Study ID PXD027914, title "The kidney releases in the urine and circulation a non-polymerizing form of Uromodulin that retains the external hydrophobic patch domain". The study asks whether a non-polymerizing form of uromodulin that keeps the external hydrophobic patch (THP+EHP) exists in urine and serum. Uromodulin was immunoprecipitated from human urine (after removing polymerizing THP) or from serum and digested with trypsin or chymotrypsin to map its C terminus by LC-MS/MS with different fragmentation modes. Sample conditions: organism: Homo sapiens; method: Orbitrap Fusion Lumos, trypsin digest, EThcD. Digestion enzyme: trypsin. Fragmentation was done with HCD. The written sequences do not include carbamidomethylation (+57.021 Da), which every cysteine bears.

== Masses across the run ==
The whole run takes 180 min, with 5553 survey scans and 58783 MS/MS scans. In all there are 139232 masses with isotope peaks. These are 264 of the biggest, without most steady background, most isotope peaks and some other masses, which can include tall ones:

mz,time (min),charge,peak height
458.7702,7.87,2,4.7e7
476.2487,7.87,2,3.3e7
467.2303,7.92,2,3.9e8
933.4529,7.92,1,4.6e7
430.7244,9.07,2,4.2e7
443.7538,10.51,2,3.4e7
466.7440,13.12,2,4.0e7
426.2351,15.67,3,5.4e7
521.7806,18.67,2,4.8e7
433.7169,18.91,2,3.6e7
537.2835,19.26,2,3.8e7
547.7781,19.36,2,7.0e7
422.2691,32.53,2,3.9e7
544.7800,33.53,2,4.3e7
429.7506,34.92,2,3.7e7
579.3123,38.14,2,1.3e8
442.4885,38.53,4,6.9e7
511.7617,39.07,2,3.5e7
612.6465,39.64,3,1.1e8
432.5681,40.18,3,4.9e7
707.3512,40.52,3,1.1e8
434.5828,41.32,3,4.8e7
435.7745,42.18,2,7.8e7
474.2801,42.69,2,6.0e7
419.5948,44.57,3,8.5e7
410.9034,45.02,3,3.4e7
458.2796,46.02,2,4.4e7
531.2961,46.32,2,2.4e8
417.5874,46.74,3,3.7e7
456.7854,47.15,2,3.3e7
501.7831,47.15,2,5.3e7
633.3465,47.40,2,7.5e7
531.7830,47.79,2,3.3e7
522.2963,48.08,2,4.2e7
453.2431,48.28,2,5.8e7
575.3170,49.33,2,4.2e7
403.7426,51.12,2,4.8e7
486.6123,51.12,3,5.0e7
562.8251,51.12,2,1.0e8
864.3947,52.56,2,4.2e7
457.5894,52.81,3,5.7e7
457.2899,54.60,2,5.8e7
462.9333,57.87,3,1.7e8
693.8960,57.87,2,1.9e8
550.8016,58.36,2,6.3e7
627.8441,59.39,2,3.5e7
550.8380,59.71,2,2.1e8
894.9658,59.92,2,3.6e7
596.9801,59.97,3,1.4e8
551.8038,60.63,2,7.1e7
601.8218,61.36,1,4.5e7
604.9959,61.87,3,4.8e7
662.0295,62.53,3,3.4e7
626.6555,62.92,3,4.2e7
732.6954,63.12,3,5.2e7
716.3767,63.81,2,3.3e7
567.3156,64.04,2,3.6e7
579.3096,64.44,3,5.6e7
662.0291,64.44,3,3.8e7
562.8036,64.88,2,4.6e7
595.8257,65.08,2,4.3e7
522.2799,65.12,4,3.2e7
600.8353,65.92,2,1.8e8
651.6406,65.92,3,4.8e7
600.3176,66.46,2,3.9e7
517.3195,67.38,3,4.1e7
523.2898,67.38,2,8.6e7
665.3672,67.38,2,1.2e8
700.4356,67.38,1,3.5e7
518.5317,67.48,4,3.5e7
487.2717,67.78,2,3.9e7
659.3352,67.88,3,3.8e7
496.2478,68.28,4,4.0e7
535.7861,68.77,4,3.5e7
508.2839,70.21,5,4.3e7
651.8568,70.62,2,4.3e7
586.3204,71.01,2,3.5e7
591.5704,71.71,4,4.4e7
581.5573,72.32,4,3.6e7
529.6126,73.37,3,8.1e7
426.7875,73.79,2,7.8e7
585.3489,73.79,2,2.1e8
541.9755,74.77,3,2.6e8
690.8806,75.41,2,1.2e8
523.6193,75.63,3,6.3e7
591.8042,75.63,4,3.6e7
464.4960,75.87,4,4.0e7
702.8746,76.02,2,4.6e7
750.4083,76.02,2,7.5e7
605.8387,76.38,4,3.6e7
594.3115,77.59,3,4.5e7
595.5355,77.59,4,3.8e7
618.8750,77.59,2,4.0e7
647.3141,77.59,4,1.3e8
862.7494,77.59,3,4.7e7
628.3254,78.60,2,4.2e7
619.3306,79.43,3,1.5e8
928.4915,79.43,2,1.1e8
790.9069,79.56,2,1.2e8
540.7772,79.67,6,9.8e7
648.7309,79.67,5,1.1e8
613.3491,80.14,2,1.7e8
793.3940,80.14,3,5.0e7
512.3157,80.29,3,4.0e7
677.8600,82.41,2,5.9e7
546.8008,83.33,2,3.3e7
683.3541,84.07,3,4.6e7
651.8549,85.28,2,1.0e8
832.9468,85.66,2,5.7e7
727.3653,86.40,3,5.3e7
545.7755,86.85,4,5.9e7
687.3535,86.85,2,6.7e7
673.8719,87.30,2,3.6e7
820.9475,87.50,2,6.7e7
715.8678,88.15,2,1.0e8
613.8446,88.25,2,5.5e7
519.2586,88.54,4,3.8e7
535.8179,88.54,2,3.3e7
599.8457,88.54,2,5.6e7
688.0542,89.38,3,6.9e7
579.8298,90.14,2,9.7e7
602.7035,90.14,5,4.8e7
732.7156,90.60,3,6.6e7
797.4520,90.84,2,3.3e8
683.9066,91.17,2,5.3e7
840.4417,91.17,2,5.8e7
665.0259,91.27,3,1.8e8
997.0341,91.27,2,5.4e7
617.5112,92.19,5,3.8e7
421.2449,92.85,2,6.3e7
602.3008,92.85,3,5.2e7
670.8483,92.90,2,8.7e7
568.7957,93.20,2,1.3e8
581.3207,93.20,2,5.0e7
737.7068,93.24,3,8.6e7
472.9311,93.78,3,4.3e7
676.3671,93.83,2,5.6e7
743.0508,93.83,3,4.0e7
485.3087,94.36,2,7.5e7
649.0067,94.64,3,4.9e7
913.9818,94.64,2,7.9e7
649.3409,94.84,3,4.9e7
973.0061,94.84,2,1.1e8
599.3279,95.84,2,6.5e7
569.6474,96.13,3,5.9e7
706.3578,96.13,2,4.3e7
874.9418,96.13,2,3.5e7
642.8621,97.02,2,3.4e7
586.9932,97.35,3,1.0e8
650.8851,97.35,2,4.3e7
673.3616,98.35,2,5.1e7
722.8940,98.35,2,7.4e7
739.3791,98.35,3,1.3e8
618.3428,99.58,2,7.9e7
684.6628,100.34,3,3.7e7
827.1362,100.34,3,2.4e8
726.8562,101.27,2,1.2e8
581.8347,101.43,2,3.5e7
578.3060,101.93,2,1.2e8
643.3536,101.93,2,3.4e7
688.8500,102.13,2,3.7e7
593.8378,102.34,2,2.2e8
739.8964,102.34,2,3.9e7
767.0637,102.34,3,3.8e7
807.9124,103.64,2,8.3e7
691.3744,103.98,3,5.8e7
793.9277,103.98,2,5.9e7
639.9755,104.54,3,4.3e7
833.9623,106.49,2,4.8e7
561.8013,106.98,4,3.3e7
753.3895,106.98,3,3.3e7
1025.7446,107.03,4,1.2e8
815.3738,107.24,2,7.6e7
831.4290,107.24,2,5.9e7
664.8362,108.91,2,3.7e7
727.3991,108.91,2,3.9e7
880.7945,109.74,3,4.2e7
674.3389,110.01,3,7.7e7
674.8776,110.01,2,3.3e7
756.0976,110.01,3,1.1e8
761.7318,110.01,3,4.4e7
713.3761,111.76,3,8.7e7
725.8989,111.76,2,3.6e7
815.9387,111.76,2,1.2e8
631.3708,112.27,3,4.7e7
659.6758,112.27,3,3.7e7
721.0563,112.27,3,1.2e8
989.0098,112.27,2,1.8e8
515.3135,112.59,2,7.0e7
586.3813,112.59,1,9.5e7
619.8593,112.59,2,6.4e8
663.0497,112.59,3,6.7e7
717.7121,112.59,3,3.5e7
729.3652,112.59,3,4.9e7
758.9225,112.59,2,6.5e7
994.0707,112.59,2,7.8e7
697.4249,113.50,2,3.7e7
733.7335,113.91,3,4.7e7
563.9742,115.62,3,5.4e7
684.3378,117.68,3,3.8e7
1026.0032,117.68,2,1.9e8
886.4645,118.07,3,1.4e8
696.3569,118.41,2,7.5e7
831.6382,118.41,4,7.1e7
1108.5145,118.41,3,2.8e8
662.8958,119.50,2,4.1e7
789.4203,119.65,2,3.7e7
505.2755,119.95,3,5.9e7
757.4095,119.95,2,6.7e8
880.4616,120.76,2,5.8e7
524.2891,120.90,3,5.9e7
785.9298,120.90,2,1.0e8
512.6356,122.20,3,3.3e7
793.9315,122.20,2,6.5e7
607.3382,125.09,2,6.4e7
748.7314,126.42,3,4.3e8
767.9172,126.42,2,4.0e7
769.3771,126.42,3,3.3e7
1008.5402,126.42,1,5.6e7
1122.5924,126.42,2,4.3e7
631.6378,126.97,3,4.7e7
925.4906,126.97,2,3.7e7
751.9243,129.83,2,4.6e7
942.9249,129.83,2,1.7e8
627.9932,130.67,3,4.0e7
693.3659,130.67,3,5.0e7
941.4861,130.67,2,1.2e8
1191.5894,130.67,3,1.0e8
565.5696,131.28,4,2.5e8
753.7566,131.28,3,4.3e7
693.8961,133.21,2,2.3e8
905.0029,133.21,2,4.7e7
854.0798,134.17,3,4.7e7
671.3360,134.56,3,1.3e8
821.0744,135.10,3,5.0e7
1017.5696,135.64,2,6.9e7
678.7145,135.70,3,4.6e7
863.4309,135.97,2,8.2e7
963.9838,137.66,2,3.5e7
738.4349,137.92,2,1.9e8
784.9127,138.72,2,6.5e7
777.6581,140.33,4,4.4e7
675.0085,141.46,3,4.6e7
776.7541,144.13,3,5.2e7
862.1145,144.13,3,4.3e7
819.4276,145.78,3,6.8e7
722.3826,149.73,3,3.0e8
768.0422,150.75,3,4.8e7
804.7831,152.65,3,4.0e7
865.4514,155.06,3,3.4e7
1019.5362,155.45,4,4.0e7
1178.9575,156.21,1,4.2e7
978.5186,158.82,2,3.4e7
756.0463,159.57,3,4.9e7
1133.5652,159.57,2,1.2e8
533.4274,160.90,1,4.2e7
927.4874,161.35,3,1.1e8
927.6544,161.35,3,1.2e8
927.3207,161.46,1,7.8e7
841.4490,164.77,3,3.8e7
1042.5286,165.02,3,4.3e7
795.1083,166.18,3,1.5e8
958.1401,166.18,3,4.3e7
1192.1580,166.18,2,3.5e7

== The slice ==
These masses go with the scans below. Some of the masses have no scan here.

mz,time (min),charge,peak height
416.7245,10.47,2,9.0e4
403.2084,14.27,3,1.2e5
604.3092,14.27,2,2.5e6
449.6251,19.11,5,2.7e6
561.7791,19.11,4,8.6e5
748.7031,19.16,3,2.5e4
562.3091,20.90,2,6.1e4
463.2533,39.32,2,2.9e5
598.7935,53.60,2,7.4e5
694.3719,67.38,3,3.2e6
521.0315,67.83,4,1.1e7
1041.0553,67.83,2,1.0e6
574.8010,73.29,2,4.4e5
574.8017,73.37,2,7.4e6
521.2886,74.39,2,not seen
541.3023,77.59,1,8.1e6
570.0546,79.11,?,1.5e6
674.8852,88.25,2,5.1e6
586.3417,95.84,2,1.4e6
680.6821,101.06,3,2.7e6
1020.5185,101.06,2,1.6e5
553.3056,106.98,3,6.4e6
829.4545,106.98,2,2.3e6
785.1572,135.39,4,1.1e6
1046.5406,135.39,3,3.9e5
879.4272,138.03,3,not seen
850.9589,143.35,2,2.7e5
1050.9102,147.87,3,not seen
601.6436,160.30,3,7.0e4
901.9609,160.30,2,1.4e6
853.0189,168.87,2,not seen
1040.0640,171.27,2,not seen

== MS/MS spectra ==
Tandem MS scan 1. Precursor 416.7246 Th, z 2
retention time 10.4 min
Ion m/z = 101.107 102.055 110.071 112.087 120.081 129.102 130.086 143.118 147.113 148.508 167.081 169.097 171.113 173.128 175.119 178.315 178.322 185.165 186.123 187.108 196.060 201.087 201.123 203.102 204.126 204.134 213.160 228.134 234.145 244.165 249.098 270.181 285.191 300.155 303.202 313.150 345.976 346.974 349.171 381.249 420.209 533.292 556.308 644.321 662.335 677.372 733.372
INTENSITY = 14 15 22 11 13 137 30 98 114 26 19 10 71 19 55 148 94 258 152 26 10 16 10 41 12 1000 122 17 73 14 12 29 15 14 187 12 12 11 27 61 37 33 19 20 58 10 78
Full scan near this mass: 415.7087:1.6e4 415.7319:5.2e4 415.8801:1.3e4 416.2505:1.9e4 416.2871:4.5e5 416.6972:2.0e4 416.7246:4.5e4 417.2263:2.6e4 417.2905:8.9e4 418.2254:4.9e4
Interpreted peaks: 101.107 = immonium K | 102.055 = immonium E | 129.102 = y1-H2O | 130.086 = y1-NH3 | 143.118 = a2 | 147.113 = y1 | 171.113 = b2 | 234.145 = y2 | 300.155 = b3 | 349.171 = y3 | 420.209 = y4 | 533.292 = y5 | 644.321 = y6-H2O | 662.335 = y6 | 733.372 = y7
Matches:
1. VAELADSK, probability 0.99

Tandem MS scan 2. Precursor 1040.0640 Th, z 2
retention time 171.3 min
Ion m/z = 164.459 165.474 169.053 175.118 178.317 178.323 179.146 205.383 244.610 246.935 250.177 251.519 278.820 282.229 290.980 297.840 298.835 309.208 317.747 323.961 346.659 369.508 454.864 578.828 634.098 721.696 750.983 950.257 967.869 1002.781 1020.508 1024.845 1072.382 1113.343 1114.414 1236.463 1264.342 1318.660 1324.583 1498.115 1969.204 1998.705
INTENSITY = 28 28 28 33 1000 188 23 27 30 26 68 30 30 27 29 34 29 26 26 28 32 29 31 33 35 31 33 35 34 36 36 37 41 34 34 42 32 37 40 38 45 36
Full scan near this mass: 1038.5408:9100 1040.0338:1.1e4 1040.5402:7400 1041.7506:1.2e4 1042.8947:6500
Interpreted peaks: none
Matches: not identified

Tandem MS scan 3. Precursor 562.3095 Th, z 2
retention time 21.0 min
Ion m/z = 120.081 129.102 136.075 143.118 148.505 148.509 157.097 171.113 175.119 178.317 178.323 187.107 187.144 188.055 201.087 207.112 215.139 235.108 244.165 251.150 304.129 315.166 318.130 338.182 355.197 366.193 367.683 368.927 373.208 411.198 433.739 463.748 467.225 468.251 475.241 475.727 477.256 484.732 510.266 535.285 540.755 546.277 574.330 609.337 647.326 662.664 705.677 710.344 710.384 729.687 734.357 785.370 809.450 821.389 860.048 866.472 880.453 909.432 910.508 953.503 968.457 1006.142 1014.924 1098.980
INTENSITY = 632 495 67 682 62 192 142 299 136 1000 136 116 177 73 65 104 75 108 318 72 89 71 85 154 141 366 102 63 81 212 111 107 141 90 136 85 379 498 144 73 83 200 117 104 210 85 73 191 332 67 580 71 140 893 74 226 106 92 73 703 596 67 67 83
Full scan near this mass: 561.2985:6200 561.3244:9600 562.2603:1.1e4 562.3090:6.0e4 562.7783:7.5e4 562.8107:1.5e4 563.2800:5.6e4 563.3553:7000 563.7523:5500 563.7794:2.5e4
Interpreted peaks: 129.102 = y1-H2O | 143.118 = a2 | 171.113 = b2 | 244.165 = y2 | 315.166 = b4 | 338.182 = internal TVH | 355.197 = y3-H2O | 373.208 = y3 | 433.739 = y8++ | 467.225 = internal TVHE | 468.251 = y9-H2O++ | 477.256 = y9++ | 510.266 = y4 | 609.337 = y5 | 710.384 = y6 | 809.450 = y7 | 866.472 = y8 | 880.453 = b9 | 953.503 = y9
Matches:
1. GISGVTVHEPK, probability 0.75
2. GLSGVTVHEPK, probability 0.20

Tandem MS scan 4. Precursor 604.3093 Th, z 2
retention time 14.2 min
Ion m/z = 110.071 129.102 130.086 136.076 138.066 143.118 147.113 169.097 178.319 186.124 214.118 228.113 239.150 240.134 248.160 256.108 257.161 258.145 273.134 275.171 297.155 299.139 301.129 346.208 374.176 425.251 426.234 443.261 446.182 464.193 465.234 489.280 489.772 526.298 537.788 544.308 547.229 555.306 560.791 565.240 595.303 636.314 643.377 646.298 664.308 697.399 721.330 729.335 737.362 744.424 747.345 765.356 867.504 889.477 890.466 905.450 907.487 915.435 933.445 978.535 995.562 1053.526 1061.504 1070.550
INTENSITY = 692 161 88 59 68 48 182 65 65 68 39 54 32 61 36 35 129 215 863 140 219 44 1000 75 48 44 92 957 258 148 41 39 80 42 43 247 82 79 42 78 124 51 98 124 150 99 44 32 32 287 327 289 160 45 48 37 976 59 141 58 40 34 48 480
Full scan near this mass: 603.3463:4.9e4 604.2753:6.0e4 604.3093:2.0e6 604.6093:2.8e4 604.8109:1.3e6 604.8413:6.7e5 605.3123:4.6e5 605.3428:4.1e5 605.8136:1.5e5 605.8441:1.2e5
Interpreted peaks: 110.071 = immonium H | 129.102 = y1-H2O | 130.086 = y1-NH3 | 136.076 = immonium Y | 147.113 = y1 | 169.097 = internal PA | 257.161 = y2-H2O | 258.145 = y2-NH3 | 273.134 = a2 | 275.171 = y2 | 297.155 = internal PAQ | 301.129 = b2 | 346.208 = y3 | 374.176 = b6-H2O++ | 425.251 = y4-H2O | 426.234 = y4-NH3 | 443.261 = y4 | 446.182 = b3-H2O | 464.193 = b3 | 465.234 = internal YTVT | 526.298 = y5-H2O | 544.308 = y5 | 547.229 = b4-H2O | 565.240 = b4 | 595.303 = p-H2O++ | 636.314 = a5 | 643.377 = y6 | 646.298 = b5-H2O | 664.308 = b5 | 737.362 = a6 | 744.424 = y7 | 747.345 = b6-H2O | 765.356 = b6 | 889.477 = y8-H2O | 890.466 = y8-NH3 | 905.450 = a8 | 907.487 = y8 | 915.435 = b8-H2O | 933.445 = b8 | 1053.526 = y9-NH3 | 1061.504 = b9 | 1070.550 = y9
Matches:
1. HYYTVTPAQK, probability 0.99

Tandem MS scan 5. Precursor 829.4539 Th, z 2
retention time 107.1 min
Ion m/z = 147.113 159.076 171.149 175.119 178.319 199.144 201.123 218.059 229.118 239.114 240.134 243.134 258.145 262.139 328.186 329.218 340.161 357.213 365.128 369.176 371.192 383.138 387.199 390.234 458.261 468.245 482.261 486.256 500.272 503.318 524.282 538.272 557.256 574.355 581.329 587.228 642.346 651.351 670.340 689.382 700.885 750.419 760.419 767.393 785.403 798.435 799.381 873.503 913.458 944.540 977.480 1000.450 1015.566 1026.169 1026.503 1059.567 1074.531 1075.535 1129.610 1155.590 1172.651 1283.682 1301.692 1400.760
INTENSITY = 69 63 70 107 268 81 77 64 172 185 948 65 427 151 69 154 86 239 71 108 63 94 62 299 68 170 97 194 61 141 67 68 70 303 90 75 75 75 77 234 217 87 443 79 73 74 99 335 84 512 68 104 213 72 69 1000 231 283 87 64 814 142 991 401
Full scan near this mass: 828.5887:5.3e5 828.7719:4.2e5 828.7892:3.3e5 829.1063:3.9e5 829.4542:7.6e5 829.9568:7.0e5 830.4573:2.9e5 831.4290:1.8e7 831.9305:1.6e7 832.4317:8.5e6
Interpreted peaks: 147.113 = y1 | 159.076 = b2 | 171.149 = internal VV-CO | 199.144 = internal VV | 201.123 = internal TV | 229.118 = internal VE | 240.134 = b3-H2O | 243.134 = internal EL | 258.145 = b3 | 262.139 = y2 | 328.186 = internal VVE | 329.218 = a4 | 357.213 = b4 | 371.192 = internal DALA | 390.234 = y3 | 458.261 = a5 | 468.245 = b5-H2O | 486.256 = b5 | 503.318 = y4 | 574.355 = y5 | 581.329 = b6-H2O | 642.346 = y12-H2O++ | 651.351 = y12++ | 689.382 = y6 | 700.885 = y13++ | 750.419 = y14++ | 760.419 = y7 | 767.393 = b8-H2O | 785.403 = b8 | 873.503 = y8 | 944.540 = y9 | 1059.567 = y10 | 1155.590 = b12 | 1172.651 = y11 | 1283.682 = y12-H2O | 1301.692 = y12 | 1400.760 = y13
Matches:
1. GTVVELDALADAIKDK, probability 0.99

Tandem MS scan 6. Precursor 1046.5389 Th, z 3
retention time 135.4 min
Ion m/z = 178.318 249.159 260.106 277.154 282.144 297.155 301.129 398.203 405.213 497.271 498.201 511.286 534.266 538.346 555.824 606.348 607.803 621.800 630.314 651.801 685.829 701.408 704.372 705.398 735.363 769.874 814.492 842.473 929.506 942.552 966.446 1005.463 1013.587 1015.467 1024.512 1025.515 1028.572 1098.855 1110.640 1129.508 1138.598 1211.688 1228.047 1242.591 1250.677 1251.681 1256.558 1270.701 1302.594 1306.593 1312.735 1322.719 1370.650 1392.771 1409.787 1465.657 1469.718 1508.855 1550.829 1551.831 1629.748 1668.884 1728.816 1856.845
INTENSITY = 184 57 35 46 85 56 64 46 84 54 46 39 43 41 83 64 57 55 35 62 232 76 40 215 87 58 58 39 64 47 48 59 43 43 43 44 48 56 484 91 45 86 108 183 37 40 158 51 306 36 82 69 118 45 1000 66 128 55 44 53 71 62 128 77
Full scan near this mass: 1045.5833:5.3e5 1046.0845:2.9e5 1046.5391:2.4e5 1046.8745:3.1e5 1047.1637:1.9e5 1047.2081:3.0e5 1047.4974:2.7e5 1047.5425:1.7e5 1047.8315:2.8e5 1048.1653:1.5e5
Interpreted peaks: 249.159 = a2 | 260.106 = internal VC | 277.154 = b2 | 297.155 = internal PAQ | 301.129 = internal YH | 398.203 = internal TPAQ | 405.213 = b3 | 538.346 = y4 | 555.824 = y9++ | 606.348 = y10++ | 621.800 = b10++ | 685.829 = b11++ | 701.408 = y5 | 705.398 = y12++ | 735.363 = b12++ | 814.492 = y6 | 942.552 = y7 | 1013.587 = y8 | 1015.467 = b8 | 1110.640 = y9 | 1129.508 = b9 | 1211.688 = y10 | 1242.591 = b10 | 1312.735 = y11 | 1370.650 = b11 | 1392.771 = y12-NH3 | 1409.787 = y12 | 1469.718 = b12 | 1508.855 = y13 | 1629.748 = b13 | 1668.884 = y14 | 1728.816 = b14
Matches:
1. YLQLCAEHNIQVCVPTTPAQIYHLLR, probability 0.99
Probably co-isolated: GISVTAVGPGPMDTPFFYPAEGEDAVSYHK, 3+, precursor 1047.16. Ions: 534.266 = y4 | 704.372 = y6 | 1005.463 = y9 | 1302.594 = y12 | 1465.657 = y13 | 1856.845 = y16

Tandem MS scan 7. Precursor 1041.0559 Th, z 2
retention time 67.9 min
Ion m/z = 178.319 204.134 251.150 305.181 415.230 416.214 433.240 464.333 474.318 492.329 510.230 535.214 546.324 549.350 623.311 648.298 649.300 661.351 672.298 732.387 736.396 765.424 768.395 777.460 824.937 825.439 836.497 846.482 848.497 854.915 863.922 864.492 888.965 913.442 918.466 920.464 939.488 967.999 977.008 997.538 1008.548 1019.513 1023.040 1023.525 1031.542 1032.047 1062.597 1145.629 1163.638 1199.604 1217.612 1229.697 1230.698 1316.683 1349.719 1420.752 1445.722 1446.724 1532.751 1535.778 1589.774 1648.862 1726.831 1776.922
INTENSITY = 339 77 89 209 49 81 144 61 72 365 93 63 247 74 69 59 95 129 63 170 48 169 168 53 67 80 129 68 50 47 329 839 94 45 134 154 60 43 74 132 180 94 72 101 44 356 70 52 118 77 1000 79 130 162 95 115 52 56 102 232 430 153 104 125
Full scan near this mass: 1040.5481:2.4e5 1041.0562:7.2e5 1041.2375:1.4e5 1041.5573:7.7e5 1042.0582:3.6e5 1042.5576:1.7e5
Interpreted peaks: 204.134 = y2 | 251.150 = internal LH | 305.181 = y3 | 415.230 = y4-H2O | 416.214 = y4-NH3 | 433.240 = y4 | 464.333 = a4 | 474.318 = b4-H2O | 492.329 = b4 | 546.324 = y5 | 549.350 = b5 | 661.351 = y6 | 672.298 = internal PTTWAD | 732.387 = y7 | 765.424 = b7 | 768.395 = b14++ | 824.937 = b15++ | 825.439 = b15++ iso1 | 836.497 = a8 | 846.482 = b8-H2O | 854.915 = y16-H2O++ | 863.922 = y16++ | 864.492 = b8 | 888.965 = b16++ | 918.466 = y8 | 920.464 = y17++ | 939.488 = b17++ | 967.999 = b18++ | 977.008 = y18++ | 1019.513 = y9 | 1032.047 = p-H2O++ | 1062.597 = b10 | 1145.629 = b11-H2O | 1163.638 = b11 | 1199.604 = y11-H2O | 1217.612 = y11 | 1316.683 = y12 | 1349.719 = b12 | 1420.752 = b13 | 1445.722 = y13 | 1446.724 = y13 iso1 | 1532.751 = y14 | 1535.778 = b14 | 1589.774 = y15 | 1648.862 = b15 | 1726.831 = y16 | 1776.922 = b16
Matches:
1. KLLHGSEVPTTWADLQTGK, probability 0.99

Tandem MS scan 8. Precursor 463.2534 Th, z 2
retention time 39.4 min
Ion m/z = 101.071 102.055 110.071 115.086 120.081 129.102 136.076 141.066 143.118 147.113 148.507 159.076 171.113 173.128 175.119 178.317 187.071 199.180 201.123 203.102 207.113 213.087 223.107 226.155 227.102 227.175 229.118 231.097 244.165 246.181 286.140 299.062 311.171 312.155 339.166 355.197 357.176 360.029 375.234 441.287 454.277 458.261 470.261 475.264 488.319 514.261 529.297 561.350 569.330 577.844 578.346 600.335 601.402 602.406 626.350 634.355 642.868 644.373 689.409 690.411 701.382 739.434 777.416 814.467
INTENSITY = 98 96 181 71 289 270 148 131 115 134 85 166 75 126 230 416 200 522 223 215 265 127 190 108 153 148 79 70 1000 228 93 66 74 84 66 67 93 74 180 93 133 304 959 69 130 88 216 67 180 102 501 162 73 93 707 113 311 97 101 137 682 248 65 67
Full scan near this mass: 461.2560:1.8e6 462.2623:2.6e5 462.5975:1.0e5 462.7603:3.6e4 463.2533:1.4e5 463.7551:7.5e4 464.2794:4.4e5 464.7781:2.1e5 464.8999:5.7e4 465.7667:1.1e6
Interpreted peaks: 102.055 = immonium E | 129.102 = y1-H2O | 147.113 = y1 | 159.076 = a2 | 187.071 = b2 | 226.155 = y2-H2O | 244.165 = y2 | 286.140 = internal DLG | 339.166 = b4-H2O | 355.197 = y3-H2O | 357.176 = b4 | 470.261 = y4 | 569.330 = y5 | 626.350 = y6 | 739.434 = y7
Matches:
1. ADLGVPEPK, probability 0.99

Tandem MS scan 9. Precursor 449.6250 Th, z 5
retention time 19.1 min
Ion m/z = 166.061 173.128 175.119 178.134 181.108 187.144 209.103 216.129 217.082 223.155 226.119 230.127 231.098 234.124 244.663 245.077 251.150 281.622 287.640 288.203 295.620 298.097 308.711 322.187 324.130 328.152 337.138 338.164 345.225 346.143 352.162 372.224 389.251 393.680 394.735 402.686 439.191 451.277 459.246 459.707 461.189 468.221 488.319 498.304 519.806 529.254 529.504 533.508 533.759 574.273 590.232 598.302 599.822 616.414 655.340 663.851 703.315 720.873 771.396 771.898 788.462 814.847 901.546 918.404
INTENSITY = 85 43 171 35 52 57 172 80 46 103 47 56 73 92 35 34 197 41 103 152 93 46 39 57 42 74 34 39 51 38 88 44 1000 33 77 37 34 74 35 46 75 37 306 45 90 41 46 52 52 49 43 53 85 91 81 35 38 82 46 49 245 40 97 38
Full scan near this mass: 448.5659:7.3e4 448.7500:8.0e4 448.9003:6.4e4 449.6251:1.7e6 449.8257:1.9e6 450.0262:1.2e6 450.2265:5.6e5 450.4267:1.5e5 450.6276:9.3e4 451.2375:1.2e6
Interpreted peaks: 175.119 = y1 | 181.108 = internal HA-CO | 209.103 = internal HA | 217.082 = internal DE-CO | 223.155 = a2 | 230.127 = b4++ | 231.098 = internal ET | 244.663 = y4++ | 245.077 = internal DE | 251.150 = b2 | 287.640 = b5++ | 288.203 = y2 | 298.097 = internal CH | 308.711 = y5++ | 322.187 = b3 | 324.130 = internal AHD | 352.162 = b6++ | 372.224 = y3-NH3 | 389.251 = y3 | 393.680 = b7-H2O++ | 394.735 = y7++ | 402.686 = b7++ | 451.277 = y8++ | 459.246 = b4 | 459.707 = b8++ | 461.189 = internal HAHD | 488.319 = y4 | 519.806 = y9++ | 574.273 = b5 | 599.822 = y10++ | 616.414 = y5 | 655.340 = y11-NH3++ | 663.851 = y11++ | 703.315 = b6 | 720.873 = y12++ | 771.396 = y13++ | 771.898 = y13++ iso1 | 788.462 = y7 | 814.847 = b14++ | 901.546 = y8 | 918.404 = b8
Matches:
1. LHAHDETNQCHIGDKVTIR, probability 0.99

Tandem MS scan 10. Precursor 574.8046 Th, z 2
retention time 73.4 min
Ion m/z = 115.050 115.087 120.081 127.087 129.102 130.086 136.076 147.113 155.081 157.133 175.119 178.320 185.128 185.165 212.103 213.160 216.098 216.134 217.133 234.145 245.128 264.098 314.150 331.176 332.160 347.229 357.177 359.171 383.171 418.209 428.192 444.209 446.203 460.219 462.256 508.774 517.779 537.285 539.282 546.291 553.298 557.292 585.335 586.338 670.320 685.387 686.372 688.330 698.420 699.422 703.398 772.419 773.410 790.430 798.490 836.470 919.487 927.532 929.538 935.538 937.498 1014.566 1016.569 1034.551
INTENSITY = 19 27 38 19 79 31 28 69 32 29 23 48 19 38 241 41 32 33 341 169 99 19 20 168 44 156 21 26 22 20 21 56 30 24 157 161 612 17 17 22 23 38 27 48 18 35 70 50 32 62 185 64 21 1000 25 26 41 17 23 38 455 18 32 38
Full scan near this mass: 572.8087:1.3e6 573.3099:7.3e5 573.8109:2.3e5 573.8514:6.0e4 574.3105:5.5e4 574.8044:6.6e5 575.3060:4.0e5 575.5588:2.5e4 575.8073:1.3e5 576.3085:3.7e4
Interpreted peaks: 115.050 = b2 | 120.081 = immonium F | 127.087 = internal GP-CO | 129.102 = y1-H2O | 130.086 = y1-NH3 | 147.113 = y1 | 155.081 = internal GP | 212.103 = b3 | 216.098 = internal SQ | 216.134 = y2-H2O | 217.133 = internal PF-CO | 234.145 = y2 | 245.128 = internal PF | 314.150 = internal PFS-H2O | 331.176 = a4 | 332.160 = internal PFS | 347.229 = y3 | 357.177 = internal QLD | 359.171 = b4 | 418.209 = a5 | 428.192 = b5-H2O | 444.209 = internal SQLD | 446.203 = b5 | 460.219 = internal PFSQ | 462.256 = y4 | 508.774 = y9-H2O++ | 517.779 = y9++ | 537.285 = y10-H2O++ | 546.291 = y10++ | 670.320 = b7-NH3 | 685.387 = y6-H2O | 686.372 = y6-NH3 | 688.330 = internal PFSQLD | 703.398 = y6 | 772.419 = y7-H2O | 773.410 = y7-NH3 | 790.430 = y7 | 919.487 = y8-H2O | 937.498 = y8 | 1034.551 = y9
Matches:
1. GGPFSQLDLSK, probability 0.90

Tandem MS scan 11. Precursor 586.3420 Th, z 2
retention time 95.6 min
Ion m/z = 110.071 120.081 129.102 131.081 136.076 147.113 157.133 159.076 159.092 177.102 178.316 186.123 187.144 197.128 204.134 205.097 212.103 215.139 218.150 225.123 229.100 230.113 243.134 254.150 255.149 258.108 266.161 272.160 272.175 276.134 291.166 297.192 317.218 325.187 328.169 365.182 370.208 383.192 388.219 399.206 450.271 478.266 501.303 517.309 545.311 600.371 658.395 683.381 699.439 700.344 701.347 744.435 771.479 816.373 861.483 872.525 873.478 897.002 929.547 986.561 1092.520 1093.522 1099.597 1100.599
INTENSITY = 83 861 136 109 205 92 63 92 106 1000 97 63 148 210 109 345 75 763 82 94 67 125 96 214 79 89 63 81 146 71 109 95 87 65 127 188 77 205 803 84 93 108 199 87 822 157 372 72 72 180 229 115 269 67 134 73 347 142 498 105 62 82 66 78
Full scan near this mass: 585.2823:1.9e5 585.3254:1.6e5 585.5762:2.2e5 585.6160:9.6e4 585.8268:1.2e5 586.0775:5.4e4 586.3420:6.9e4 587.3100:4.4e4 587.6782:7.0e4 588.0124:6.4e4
Interpreted peaks: 129.102 = y1-H2O | 147.113 = y1 | 215.139 = a2 | 218.150 = y2 | 225.123 = b2-H2O | 243.134 = b2 | 272.160 = a3 | 317.218 = y3 | 328.169 = internal PMV | 383.192 = b4-H2O | 399.206 = internal PMVA | 545.311 = y5 | 658.395 = y6 | 771.479 = y7 | 872.525 = y8 | 929.547 = y9
Matches:
1. EIGTLLPMVAK, probability 0.99
Probably co-isolated: WLENILTQR, 2+, precursor 586.83. Ions: 517.309 = y4 | 744.435 = y6 | 873.478 = y7 | 986.561 = y8

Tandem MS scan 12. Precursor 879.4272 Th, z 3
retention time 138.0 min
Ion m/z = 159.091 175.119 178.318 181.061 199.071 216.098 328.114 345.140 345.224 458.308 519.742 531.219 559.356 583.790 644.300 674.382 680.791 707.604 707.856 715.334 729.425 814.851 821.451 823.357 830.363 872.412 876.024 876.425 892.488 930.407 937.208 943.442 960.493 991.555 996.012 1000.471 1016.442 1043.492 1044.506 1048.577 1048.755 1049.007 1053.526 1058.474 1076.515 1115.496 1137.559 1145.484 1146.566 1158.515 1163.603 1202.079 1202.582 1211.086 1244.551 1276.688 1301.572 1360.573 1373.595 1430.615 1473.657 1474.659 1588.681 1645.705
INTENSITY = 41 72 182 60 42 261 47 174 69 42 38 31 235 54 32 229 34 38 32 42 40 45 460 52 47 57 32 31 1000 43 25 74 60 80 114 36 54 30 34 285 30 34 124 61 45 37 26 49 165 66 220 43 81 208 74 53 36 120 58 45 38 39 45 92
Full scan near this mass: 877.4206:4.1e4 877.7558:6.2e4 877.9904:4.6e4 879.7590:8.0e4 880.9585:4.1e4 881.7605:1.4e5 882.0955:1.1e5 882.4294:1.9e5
Interpreted peaks: 159.091 = immonium W | 175.119 = y1 | 199.071 = b2-NH3 | 216.098 = b2 | 328.114 = b3-NH3 | 345.140 = b3 | 345.224 = y3 | 458.308 = y4 | 531.219 = b4 | 559.356 = y5 | 674.382 = y6 | 680.791 = b12++ | 814.851 = b15-NH3++ | 821.451 = y7 | 823.357 = b15++ | 892.488 = y8 | 930.407 = b8 | 960.493 = y18++ | 991.555 = y9 | 996.012 = y19++ | 1043.492 = b9 | 1048.577 = y10 | 1053.526 = y20++ | 1137.559 = y21-H2O++ | 1146.566 = y21++ | 1158.515 = b10 | 1163.603 = y11 | 1202.079 = y22-H2O++ | 1202.582 = y22-NH3++ | 1211.086 = y22++ | 1276.688 = y12 | 1360.573 = b12 | 1473.657 = b13 | 1474.659 = b13 iso1 | 1588.681 = b14 | 1645.705 = b15
Matches:
1. SQEWDAGRLDSDLDGVAFDTLAVR, probability 0.99

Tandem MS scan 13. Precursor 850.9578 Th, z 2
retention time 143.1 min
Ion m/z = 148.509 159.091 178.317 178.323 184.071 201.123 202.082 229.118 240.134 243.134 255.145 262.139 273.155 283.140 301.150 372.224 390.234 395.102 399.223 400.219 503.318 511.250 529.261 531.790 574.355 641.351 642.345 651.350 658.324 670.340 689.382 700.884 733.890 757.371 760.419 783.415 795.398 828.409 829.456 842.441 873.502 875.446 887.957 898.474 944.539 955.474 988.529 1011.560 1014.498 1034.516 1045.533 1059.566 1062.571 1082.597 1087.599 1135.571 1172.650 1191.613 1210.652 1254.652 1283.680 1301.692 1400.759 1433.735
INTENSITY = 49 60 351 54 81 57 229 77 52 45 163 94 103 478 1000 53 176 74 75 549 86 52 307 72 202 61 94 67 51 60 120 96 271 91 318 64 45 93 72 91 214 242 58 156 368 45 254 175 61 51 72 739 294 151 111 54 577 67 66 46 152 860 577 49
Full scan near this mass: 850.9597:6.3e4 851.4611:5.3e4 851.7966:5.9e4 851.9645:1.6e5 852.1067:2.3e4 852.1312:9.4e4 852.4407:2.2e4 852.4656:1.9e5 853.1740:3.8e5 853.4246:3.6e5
Relative to scan 5, this peptide measures about 43.01 Da heavier. Recurring here: that scan's y8, y9, y10, y11, y12, y12++, y13 and y13++. Moved by the same mass: that scan's b2 to 202.082, b3 to 301.150, b4 to 400.219, b5 to 529.261, b8 to 828.409.
Interpreted peaks: 184.071 = b2-H2O | 201.123 = internal TV | 202.082 = b2 | 229.118 = internal VE | 243.134 = internal EL | 262.139 = y2 | 273.155 = a3 | 283.140 = b3-H2O | 301.150 = b3 | 372.224 = y3-H2O | 390.234 = y3 | 400.219 = b4 | 503.318 = y4 | 511.250 = b5-H2O | 529.261 = b5 | 574.355 = y5 | 642.345 = b6 | 651.350 = y12++ | 689.382 = y6 | 700.884 = y13++ | 757.371 = b7 | 760.419 = y7 | 828.409 = b8 | 842.441 = p-NH3++ | 873.502 = y8 | 944.539 = y9 | 1059.566 = y10 | 1172.650 = y11 | 1283.680 = y12-H2O | 1301.692 = y12 | 1400.759 = y13
Matches:
1. [Carbamyl]-GTVVELDALADAIKDK, probability 0.85
2. another sequence or form, probability 0.15

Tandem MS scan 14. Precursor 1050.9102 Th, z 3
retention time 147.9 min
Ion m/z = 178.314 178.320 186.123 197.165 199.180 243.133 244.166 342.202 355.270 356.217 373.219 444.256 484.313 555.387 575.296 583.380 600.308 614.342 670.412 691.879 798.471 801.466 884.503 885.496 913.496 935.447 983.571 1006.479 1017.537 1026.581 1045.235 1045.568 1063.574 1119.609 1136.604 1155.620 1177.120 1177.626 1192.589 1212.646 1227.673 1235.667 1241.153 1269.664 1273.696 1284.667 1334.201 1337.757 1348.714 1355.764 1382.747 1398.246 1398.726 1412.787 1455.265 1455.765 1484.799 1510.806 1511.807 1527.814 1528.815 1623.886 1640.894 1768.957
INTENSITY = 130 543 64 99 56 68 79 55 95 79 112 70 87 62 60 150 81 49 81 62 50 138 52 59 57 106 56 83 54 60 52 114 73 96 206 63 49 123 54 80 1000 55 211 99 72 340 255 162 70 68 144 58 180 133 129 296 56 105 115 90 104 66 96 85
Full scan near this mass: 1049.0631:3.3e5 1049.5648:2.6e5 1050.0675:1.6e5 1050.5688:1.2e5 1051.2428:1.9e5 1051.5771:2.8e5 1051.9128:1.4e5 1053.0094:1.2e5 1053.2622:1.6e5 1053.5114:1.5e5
Interpreted peaks: 186.123 = internal GK | 243.133 = internal IE | 342.202 = internal IEV | 355.270 = b3 | 356.217 = internal IIE | 373.219 = y3 | 444.256 = y4 | 484.313 = b4 | 555.387 = a5 | 575.296 = y5 | 583.380 = b5 | 614.342 = y11++ | 670.412 = b6 | 691.879 = b13++ | 798.471 = b8 | 801.466 = y7 | 885.496 = a9 | 913.496 = b9 | 1017.537 = y9 | 1026.581 = b10 | 1045.235 = p-NH3+++ | 1045.568 = p-NH3+++ iso1 | 1119.609 = y20++ | 1155.620 = b11 | 1177.120 = y21++ | 1177.626 = y21++ iso1 | 1212.646 = y22++ | 1227.673 = y11 | 1241.153 = y23++ | 1269.664 = b12 | 1284.667 = y24++ | 1334.201 = y25++ | 1337.757 = y12-H2O | 1355.764 = y12 | 1382.747 = b13 | 1398.726 = y26++ | 1412.787 = y13 | 1455.265 = y27++ | 1455.765 = y27++ iso1 | 1510.806 = b14 | 1511.807 = y28++ | 1527.814 = y14 | 1528.815 = y14 iso1 | 1623.886 = b15 | 1640.894 = y15 | 1768.957 = y16
Matches:
1. KIIEVSGADIENIQLDGKPLTDLLMAPTR, probability 0.99

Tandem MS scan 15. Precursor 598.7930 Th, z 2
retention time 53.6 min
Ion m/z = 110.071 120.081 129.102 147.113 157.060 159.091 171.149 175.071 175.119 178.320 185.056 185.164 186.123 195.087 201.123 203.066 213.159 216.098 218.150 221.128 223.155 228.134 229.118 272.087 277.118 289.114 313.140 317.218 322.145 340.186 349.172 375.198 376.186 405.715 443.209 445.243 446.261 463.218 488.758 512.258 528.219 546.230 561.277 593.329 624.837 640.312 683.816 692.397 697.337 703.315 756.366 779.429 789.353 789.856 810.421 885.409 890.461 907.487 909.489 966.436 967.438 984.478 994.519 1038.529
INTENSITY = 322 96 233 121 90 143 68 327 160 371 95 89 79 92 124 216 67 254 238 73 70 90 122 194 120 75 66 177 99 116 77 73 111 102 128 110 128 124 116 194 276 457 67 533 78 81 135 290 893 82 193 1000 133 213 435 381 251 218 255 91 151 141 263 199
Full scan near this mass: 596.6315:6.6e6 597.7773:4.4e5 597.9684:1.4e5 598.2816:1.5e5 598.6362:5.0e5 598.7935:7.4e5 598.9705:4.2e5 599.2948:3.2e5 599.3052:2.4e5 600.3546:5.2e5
Interpreted peaks: 120.081 = immonium F | 129.102 = y1-H2O | 147.113 = y1 | 175.071 = a2 | 185.056 = b2-H2O | 201.123 = y2-NH3 | 203.066 = b2 | 218.150 = y2 | 272.087 = b3-H2O | 317.218 = y3 | 376.186 = internal VFE | 445.243 = y8-H2O++ | 446.261 = y4 | 463.218 = internal SVFE | 488.758 = y9-H2O++ | 593.329 = y5 | 692.397 = y6 | 779.429 = y7 | 890.461 = y8-NH3 | 907.487 = y8 | 994.519 = y9
Matches:
1. DSSQSVFEVAK, probability 0.99

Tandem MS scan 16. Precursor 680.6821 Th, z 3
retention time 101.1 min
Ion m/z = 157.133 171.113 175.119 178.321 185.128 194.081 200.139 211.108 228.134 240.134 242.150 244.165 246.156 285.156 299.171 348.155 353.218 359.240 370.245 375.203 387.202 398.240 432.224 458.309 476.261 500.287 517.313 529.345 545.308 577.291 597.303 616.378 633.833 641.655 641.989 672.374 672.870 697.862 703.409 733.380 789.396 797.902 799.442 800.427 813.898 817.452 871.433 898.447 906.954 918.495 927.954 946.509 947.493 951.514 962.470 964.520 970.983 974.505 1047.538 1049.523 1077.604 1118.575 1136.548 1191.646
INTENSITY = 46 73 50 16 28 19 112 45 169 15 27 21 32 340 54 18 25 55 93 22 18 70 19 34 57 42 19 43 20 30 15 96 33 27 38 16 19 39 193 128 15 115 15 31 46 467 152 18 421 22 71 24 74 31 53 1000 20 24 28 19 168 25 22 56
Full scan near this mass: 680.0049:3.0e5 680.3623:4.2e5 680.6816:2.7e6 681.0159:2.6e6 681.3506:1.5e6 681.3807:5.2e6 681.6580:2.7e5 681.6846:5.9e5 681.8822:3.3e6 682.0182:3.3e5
Interpreted peaks: 175.119 = y1 | 200.139 = a2 | 211.108 = b2-NH3 | 228.134 = b2 | 299.171 = b3 | 348.155 = internal AFE | 476.261 = y8++ | 577.291 = y10++ | 633.833 = y11++ | 697.862 = y12++ | 733.380 = y13++ | 789.396 = y14-NH3++ | 797.902 = y14++ | 871.433 = y15++ | 898.447 = y16-NH3++ | 906.954 = y16++ | 951.514 = y8 | 962.470 = y17-NH3++ | 970.983 = y17++ | 1049.523 = y9-NH3 | 1136.548 = y10-NH3
Matches:
1. VQAFEAQLSDYFGGRPVR, probability 0.99
Probably co-isolated: GLNIFNSSAVLAR, 2+, precursor 681.38. Ions: 171.113 = b2 | 246.156 = y2 | 285.156 = b3 | 359.240 = y3 | 398.240 = b4 | 458.309 = y4 | 529.345 = y5 | 545.308 = b5 | 616.378 = y6 | 703.409 = y7 | 817.452 = y8 | 964.520 = y9 | 1077.604 = y10 | 1191.646 = y11

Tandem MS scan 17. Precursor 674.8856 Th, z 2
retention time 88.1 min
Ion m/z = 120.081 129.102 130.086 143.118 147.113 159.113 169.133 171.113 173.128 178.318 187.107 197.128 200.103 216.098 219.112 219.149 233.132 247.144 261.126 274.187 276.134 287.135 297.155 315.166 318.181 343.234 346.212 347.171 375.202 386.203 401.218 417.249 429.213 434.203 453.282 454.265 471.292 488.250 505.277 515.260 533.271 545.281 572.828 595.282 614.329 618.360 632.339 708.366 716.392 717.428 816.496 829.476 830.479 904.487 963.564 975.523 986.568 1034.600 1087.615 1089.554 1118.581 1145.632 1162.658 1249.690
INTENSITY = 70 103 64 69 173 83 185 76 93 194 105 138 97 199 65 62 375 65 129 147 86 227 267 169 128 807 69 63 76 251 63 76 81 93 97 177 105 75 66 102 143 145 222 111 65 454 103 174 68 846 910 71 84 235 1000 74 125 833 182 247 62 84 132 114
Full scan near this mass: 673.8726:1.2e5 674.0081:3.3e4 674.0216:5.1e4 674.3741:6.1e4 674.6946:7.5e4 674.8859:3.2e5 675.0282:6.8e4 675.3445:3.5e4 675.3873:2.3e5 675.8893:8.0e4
Interpreted peaks: 120.081 = immonium F | 129.102 = y1-H2O | 130.086 = y1-NH3 | 147.113 = y1 | 159.113 = a2 | 169.133 = internal PV-CO | 187.107 = b2 | 197.128 = internal PV | 200.103 = internal QA | 216.098 = internal SQ | 219.112 = internal AF | 219.149 = internal FV-CO | 247.144 = internal FV | 276.134 = internal FQ | 287.135 = internal SQA | 297.155 = b3-H2O | 315.166 = b3 | 318.181 = internal AFV | 343.234 = y3 | 346.212 = internal FVV | 347.171 = internal QAF | 375.202 = internal VFQ | 386.203 = b4 | 417.249 = internal AFVV | 434.203 = internal SQAF | 453.282 = y4-H2O | 454.265 = y4-NH3 | 471.292 = y4 | 505.277 = a5 | 515.260 = b5-H2O | 533.271 = b5 | 614.329 = b6-H2O | 618.360 = y5 | 632.339 = b6 | 717.428 = y6 | 816.496 = y7 | 963.564 = y8 | 1034.600 = y9 | 1145.632 = y10-NH3 | 1162.658 = y10 | 1249.690 = y11
Matches:
1. VSQAFVVFQPVK, probability 0.99

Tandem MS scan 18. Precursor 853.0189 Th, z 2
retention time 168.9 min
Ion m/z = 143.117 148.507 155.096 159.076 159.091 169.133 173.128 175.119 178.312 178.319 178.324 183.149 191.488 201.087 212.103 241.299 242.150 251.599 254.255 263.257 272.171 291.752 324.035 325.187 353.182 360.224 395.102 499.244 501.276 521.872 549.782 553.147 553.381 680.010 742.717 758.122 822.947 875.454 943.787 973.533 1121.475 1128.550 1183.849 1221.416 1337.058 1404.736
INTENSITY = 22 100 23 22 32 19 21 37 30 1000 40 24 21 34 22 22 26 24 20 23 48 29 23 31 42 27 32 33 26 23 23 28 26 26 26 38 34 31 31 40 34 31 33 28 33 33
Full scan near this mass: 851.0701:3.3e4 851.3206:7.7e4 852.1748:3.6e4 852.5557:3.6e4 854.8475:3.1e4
Interpreted peaks: none
Matches: no peptide assigned

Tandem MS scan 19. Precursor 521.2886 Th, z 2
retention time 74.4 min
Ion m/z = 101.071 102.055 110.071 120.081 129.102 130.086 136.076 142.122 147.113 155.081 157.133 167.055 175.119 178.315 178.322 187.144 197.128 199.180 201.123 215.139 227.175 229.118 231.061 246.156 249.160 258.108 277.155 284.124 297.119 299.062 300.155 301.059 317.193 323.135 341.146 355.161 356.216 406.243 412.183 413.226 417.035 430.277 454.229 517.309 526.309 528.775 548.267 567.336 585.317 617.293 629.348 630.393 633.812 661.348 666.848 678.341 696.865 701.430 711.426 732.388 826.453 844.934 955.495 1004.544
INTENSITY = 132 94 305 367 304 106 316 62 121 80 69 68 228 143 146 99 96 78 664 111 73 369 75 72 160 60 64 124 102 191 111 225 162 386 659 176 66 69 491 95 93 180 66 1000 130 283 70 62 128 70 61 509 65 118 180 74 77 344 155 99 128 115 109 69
Interpreted peaks: 101.071 = immonium Q | 175.119 = y1 | 246.156 = y2 | 317.193 = y3 | 323.135 = b3-H2O | 341.146 = b3 | 406.243 = y8-H2O++ | 412.183 = b4 | 430.277 = y4 | 517.309 = y5 | 630.393 = y6 | 701.430 = y7
Matches:
1. [Gln->pyro-Glu]-QTQALSLAAR, probability 0.50
2. [Gln->pyro-Glu]-QTQAISLAAR, probability 0.50
Probably co-isolated: DLAPGEAVYITEDGKLHTR, 4+, precursor 522.02. Ions: 229.118 = b2 | 300.155 = b3 | 413.226 = y3 | 454.229 = b5 | 526.309 = y4 | 711.426 = y6 | 826.453 = y7 | 955.495 = y8

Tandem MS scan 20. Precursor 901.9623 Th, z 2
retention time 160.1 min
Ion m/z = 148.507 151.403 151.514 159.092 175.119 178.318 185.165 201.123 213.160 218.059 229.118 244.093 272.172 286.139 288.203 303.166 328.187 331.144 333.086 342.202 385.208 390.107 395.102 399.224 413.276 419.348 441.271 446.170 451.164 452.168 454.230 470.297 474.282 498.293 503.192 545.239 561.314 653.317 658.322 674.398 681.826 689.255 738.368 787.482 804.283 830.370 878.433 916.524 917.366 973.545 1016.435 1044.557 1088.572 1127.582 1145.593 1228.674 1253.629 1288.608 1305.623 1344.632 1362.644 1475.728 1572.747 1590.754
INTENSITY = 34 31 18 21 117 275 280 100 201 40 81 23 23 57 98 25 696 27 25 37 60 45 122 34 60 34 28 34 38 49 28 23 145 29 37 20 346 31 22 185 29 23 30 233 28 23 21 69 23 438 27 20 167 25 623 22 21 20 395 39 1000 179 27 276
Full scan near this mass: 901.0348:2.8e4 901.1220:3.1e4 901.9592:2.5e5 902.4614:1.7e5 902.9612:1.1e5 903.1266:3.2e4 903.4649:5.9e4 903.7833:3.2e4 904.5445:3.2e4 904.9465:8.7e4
Interpreted peaks: 159.092 = immonium W | 175.119 = y1 | 185.165 = a2 | 201.123 = internal LS | 213.160 = b2 | 218.059 = internal GC | 229.118 = internal LD | 286.139 = internal DLG | 288.203 = y2 | 328.187 = b3 | 331.144 = internal LGC | 333.086 = internal CGD | 342.202 = internal LDL | 390.107 = internal GCGD | 399.224 = internal LDLG | 413.276 = a4 | 441.271 = b4 | 446.170 = internal DLGC | 470.297 = a5 | 474.282 = y3 | 498.293 = b5 | 561.314 = y4 | 653.317 = y11++ | 658.322 = b6 | 674.398 = y5 | 681.826 = y12++ | 738.368 = y13++ | 787.482 = y6 | 830.370 = b8 | 916.524 = y7 | 973.545 = y8 | 1016.435 = b10 | 1088.572 = y9 | 1127.582 = y10-H2O | 1145.593 = y10 | 1288.608 = y11-NH3 | 1305.623 = y11 | 1344.632 = y12-H2O | 1362.644 = y12 | 1475.728 = y13 | 1572.747 = y14-H2O | 1590.754 = y14
Matches:
1. VLDLGCGDGELLSWLR, probability 0.99

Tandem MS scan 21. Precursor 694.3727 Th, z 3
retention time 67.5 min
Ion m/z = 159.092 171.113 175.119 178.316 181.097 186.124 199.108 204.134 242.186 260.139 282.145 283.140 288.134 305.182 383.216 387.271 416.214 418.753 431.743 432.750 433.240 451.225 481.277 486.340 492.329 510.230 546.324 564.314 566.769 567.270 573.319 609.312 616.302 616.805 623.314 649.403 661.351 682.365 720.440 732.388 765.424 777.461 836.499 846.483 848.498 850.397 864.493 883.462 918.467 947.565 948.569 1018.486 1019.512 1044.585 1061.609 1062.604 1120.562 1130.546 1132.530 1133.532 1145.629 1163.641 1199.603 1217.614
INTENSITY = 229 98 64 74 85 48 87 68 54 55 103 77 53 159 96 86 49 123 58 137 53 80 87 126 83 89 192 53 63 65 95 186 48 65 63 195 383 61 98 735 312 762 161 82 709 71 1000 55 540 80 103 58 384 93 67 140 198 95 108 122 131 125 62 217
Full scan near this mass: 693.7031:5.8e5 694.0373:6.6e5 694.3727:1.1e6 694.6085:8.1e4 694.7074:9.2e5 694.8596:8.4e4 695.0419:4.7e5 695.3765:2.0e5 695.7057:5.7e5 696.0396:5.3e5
Same neutral mass as scan 7, in a different charge state and at about the same time. Shared peaks include scan 7's y3, y4, y5, y6, y7, y8, y9 and y11.
Interpreted peaks: 159.092 = immonium W | 171.113 = internal PT-CO | 181.097 = internal PT-H2O | 186.124 = y2-H2O | 199.108 = internal PT | 204.134 = y2 | 242.186 = b2 | 260.139 = internal TW-CO | 288.134 = internal TW | 305.182 = y3 | 383.216 = b7++ | 416.214 = y4-NH3 | 432.750 = b8++ | 433.240 = y4 | 451.225 = y8-NH3++ | 481.277 = b9++ | 492.329 = b4 | 546.324 = y5 | 573.319 = b11-H2O++ | 609.312 = y11++ | 661.351 = y6 | 732.388 = y7 | 765.424 = b7 | 836.499 = a8 | 846.483 = b8-H2O | 864.493 = b8 | 918.467 = y8 | 1019.512 = y9 | 1044.585 = b10-H2O | 1120.562 = y10 | 1145.629 = b11-H2O | 1163.641 = b11 | 1199.603 = y11-H2O | 1217.614 = y11
Matches:
1. KLLHGSEVPTTWADLQTGK, probability 0.99
Probably co-isolated: LKESTGM[Oxidation]SPANVAGAYVIVR, 3+, precursor 693.70. Ions: 175.119 = y1 | 387.271 = y3 | 486.340 = y4 | 649.403 = y5 | 720.440 = y6 | 777.461 = y7 | 848.498 = y8 | 850.397 = b8 | 947.565 = y9 | 1018.486 = b10 | 1061.609 = y10 | 1132.530 = b11

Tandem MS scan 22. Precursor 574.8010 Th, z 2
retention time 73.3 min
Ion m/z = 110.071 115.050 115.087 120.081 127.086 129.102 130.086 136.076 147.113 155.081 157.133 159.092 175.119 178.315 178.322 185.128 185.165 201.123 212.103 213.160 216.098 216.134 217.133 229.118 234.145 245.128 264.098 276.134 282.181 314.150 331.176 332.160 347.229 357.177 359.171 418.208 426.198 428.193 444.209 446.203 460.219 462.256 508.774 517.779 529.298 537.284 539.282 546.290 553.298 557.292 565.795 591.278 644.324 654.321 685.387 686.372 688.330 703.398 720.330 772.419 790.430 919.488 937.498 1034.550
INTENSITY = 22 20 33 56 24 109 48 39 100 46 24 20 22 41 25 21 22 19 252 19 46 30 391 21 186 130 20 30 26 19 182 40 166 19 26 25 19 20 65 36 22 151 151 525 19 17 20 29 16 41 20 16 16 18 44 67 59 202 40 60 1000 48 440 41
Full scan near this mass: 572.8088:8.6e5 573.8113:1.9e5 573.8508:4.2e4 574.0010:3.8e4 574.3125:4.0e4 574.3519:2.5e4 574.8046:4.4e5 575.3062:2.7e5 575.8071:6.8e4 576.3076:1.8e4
The same precursor as scan 10 and at about the same time. Shared peaks include that scan's y3, y4, y6, y7, y8, y9, y9++ and y10++.
Interpreted peaks: 115.050 = b2 | 120.081 = immonium F | 127.086 = internal GP-CO | 129.102 = y1-H2O | 130.086 = y1-NH3 | 147.113 = y1 | 155.081 = internal GP | 201.123 = internal LS | 212.103 = b3 | 216.098 = internal SQ | 216.134 = y2-H2O | 217.133 = internal PF-CO | 229.118 = internal LD | 234.145 = y2 | 245.128 = internal PF | 314.150 = internal PFS-H2O | 331.176 = a4 | 332.160 = internal PFS | 347.229 = y3 | 357.177 = internal QLD | 359.171 = b4 | 418.208 = a5 | 428.193 = b5-H2O | 444.209 = internal SQLD | 446.203 = b5 | 460.219 = internal PFSQ | 462.256 = y4 | 508.774 = y9-H2O++ | 517.779 = y9++ | 537.284 = y10-H2O++ | 546.290 = y10++ | 565.795 = p-H2O++ | 685.387 = y6-H2O | 686.372 = y6-NH3 | 688.330 = internal PFSQLD | 703.398 = y6 | 772.419 = y7-H2O | 790.430 = y7 | 919.488 = y8-H2O | 937.498 = y8 | 1034.550 = y9
Matches:
1. GGPFSQLDLSK, probability 0.99

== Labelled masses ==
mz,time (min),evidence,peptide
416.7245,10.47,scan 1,VAELADSK
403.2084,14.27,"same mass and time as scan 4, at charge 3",HYYTVTPAQK
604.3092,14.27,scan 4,HYYTVTPAQK
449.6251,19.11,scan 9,LHAHDETNQCHIGDKVTIR
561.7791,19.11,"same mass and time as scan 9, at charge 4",LHAHDETNQCHIGDKVTIR
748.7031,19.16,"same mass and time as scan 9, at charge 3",LHAHDETNQCHIGDKVTIR
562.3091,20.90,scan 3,GISGVTVHEPK (I or L uncertain)
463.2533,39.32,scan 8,ADLGVPEPK
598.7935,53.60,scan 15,DSSQSVFEVAK
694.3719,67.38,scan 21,KLLHGSEVPTTWADLQTGK
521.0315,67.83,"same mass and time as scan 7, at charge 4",KLLHGSEVPTTWADLQTGK
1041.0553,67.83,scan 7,KLLHGSEVPTTWADLQTGK
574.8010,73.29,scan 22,GGPFSQLDLSK
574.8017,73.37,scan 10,GGPFSQLDLSK
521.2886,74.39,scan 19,[Gln->pyro-Glu]-QTQALSLAAR (I or L uncertain)
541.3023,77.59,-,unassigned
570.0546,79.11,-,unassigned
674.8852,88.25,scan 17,VSQAFVVFQPVK
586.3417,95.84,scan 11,EIGTLLPMVAK
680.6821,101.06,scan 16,VQAFEAQLSDYFGGRPVR
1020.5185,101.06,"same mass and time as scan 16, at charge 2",VQAFEAQLSDYFGGRPVR
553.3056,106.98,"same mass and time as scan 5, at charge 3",GTVVELDALADAIKDK
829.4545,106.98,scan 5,GTVVELDALADAIKDK
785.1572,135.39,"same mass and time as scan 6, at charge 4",YLQLCAEHNIQVCVPTTPAQIYHLLR
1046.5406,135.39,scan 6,YLQLCAEHNIQVCVPTTPAQIYHLLR
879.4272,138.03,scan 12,SQEWDAGRLDSDLDGVAFDTLAVR
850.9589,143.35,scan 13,[Carbamyl]-GTVVELDALADAIKDK
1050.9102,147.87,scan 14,KIIEVSGADIENIQLDGKPLTDLLMAPTR
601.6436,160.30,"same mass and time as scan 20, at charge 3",VLDLGCGDGELLSWLR
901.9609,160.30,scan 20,VLDLGCGDGELLSWLR
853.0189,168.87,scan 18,unassigned
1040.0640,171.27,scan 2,unassigned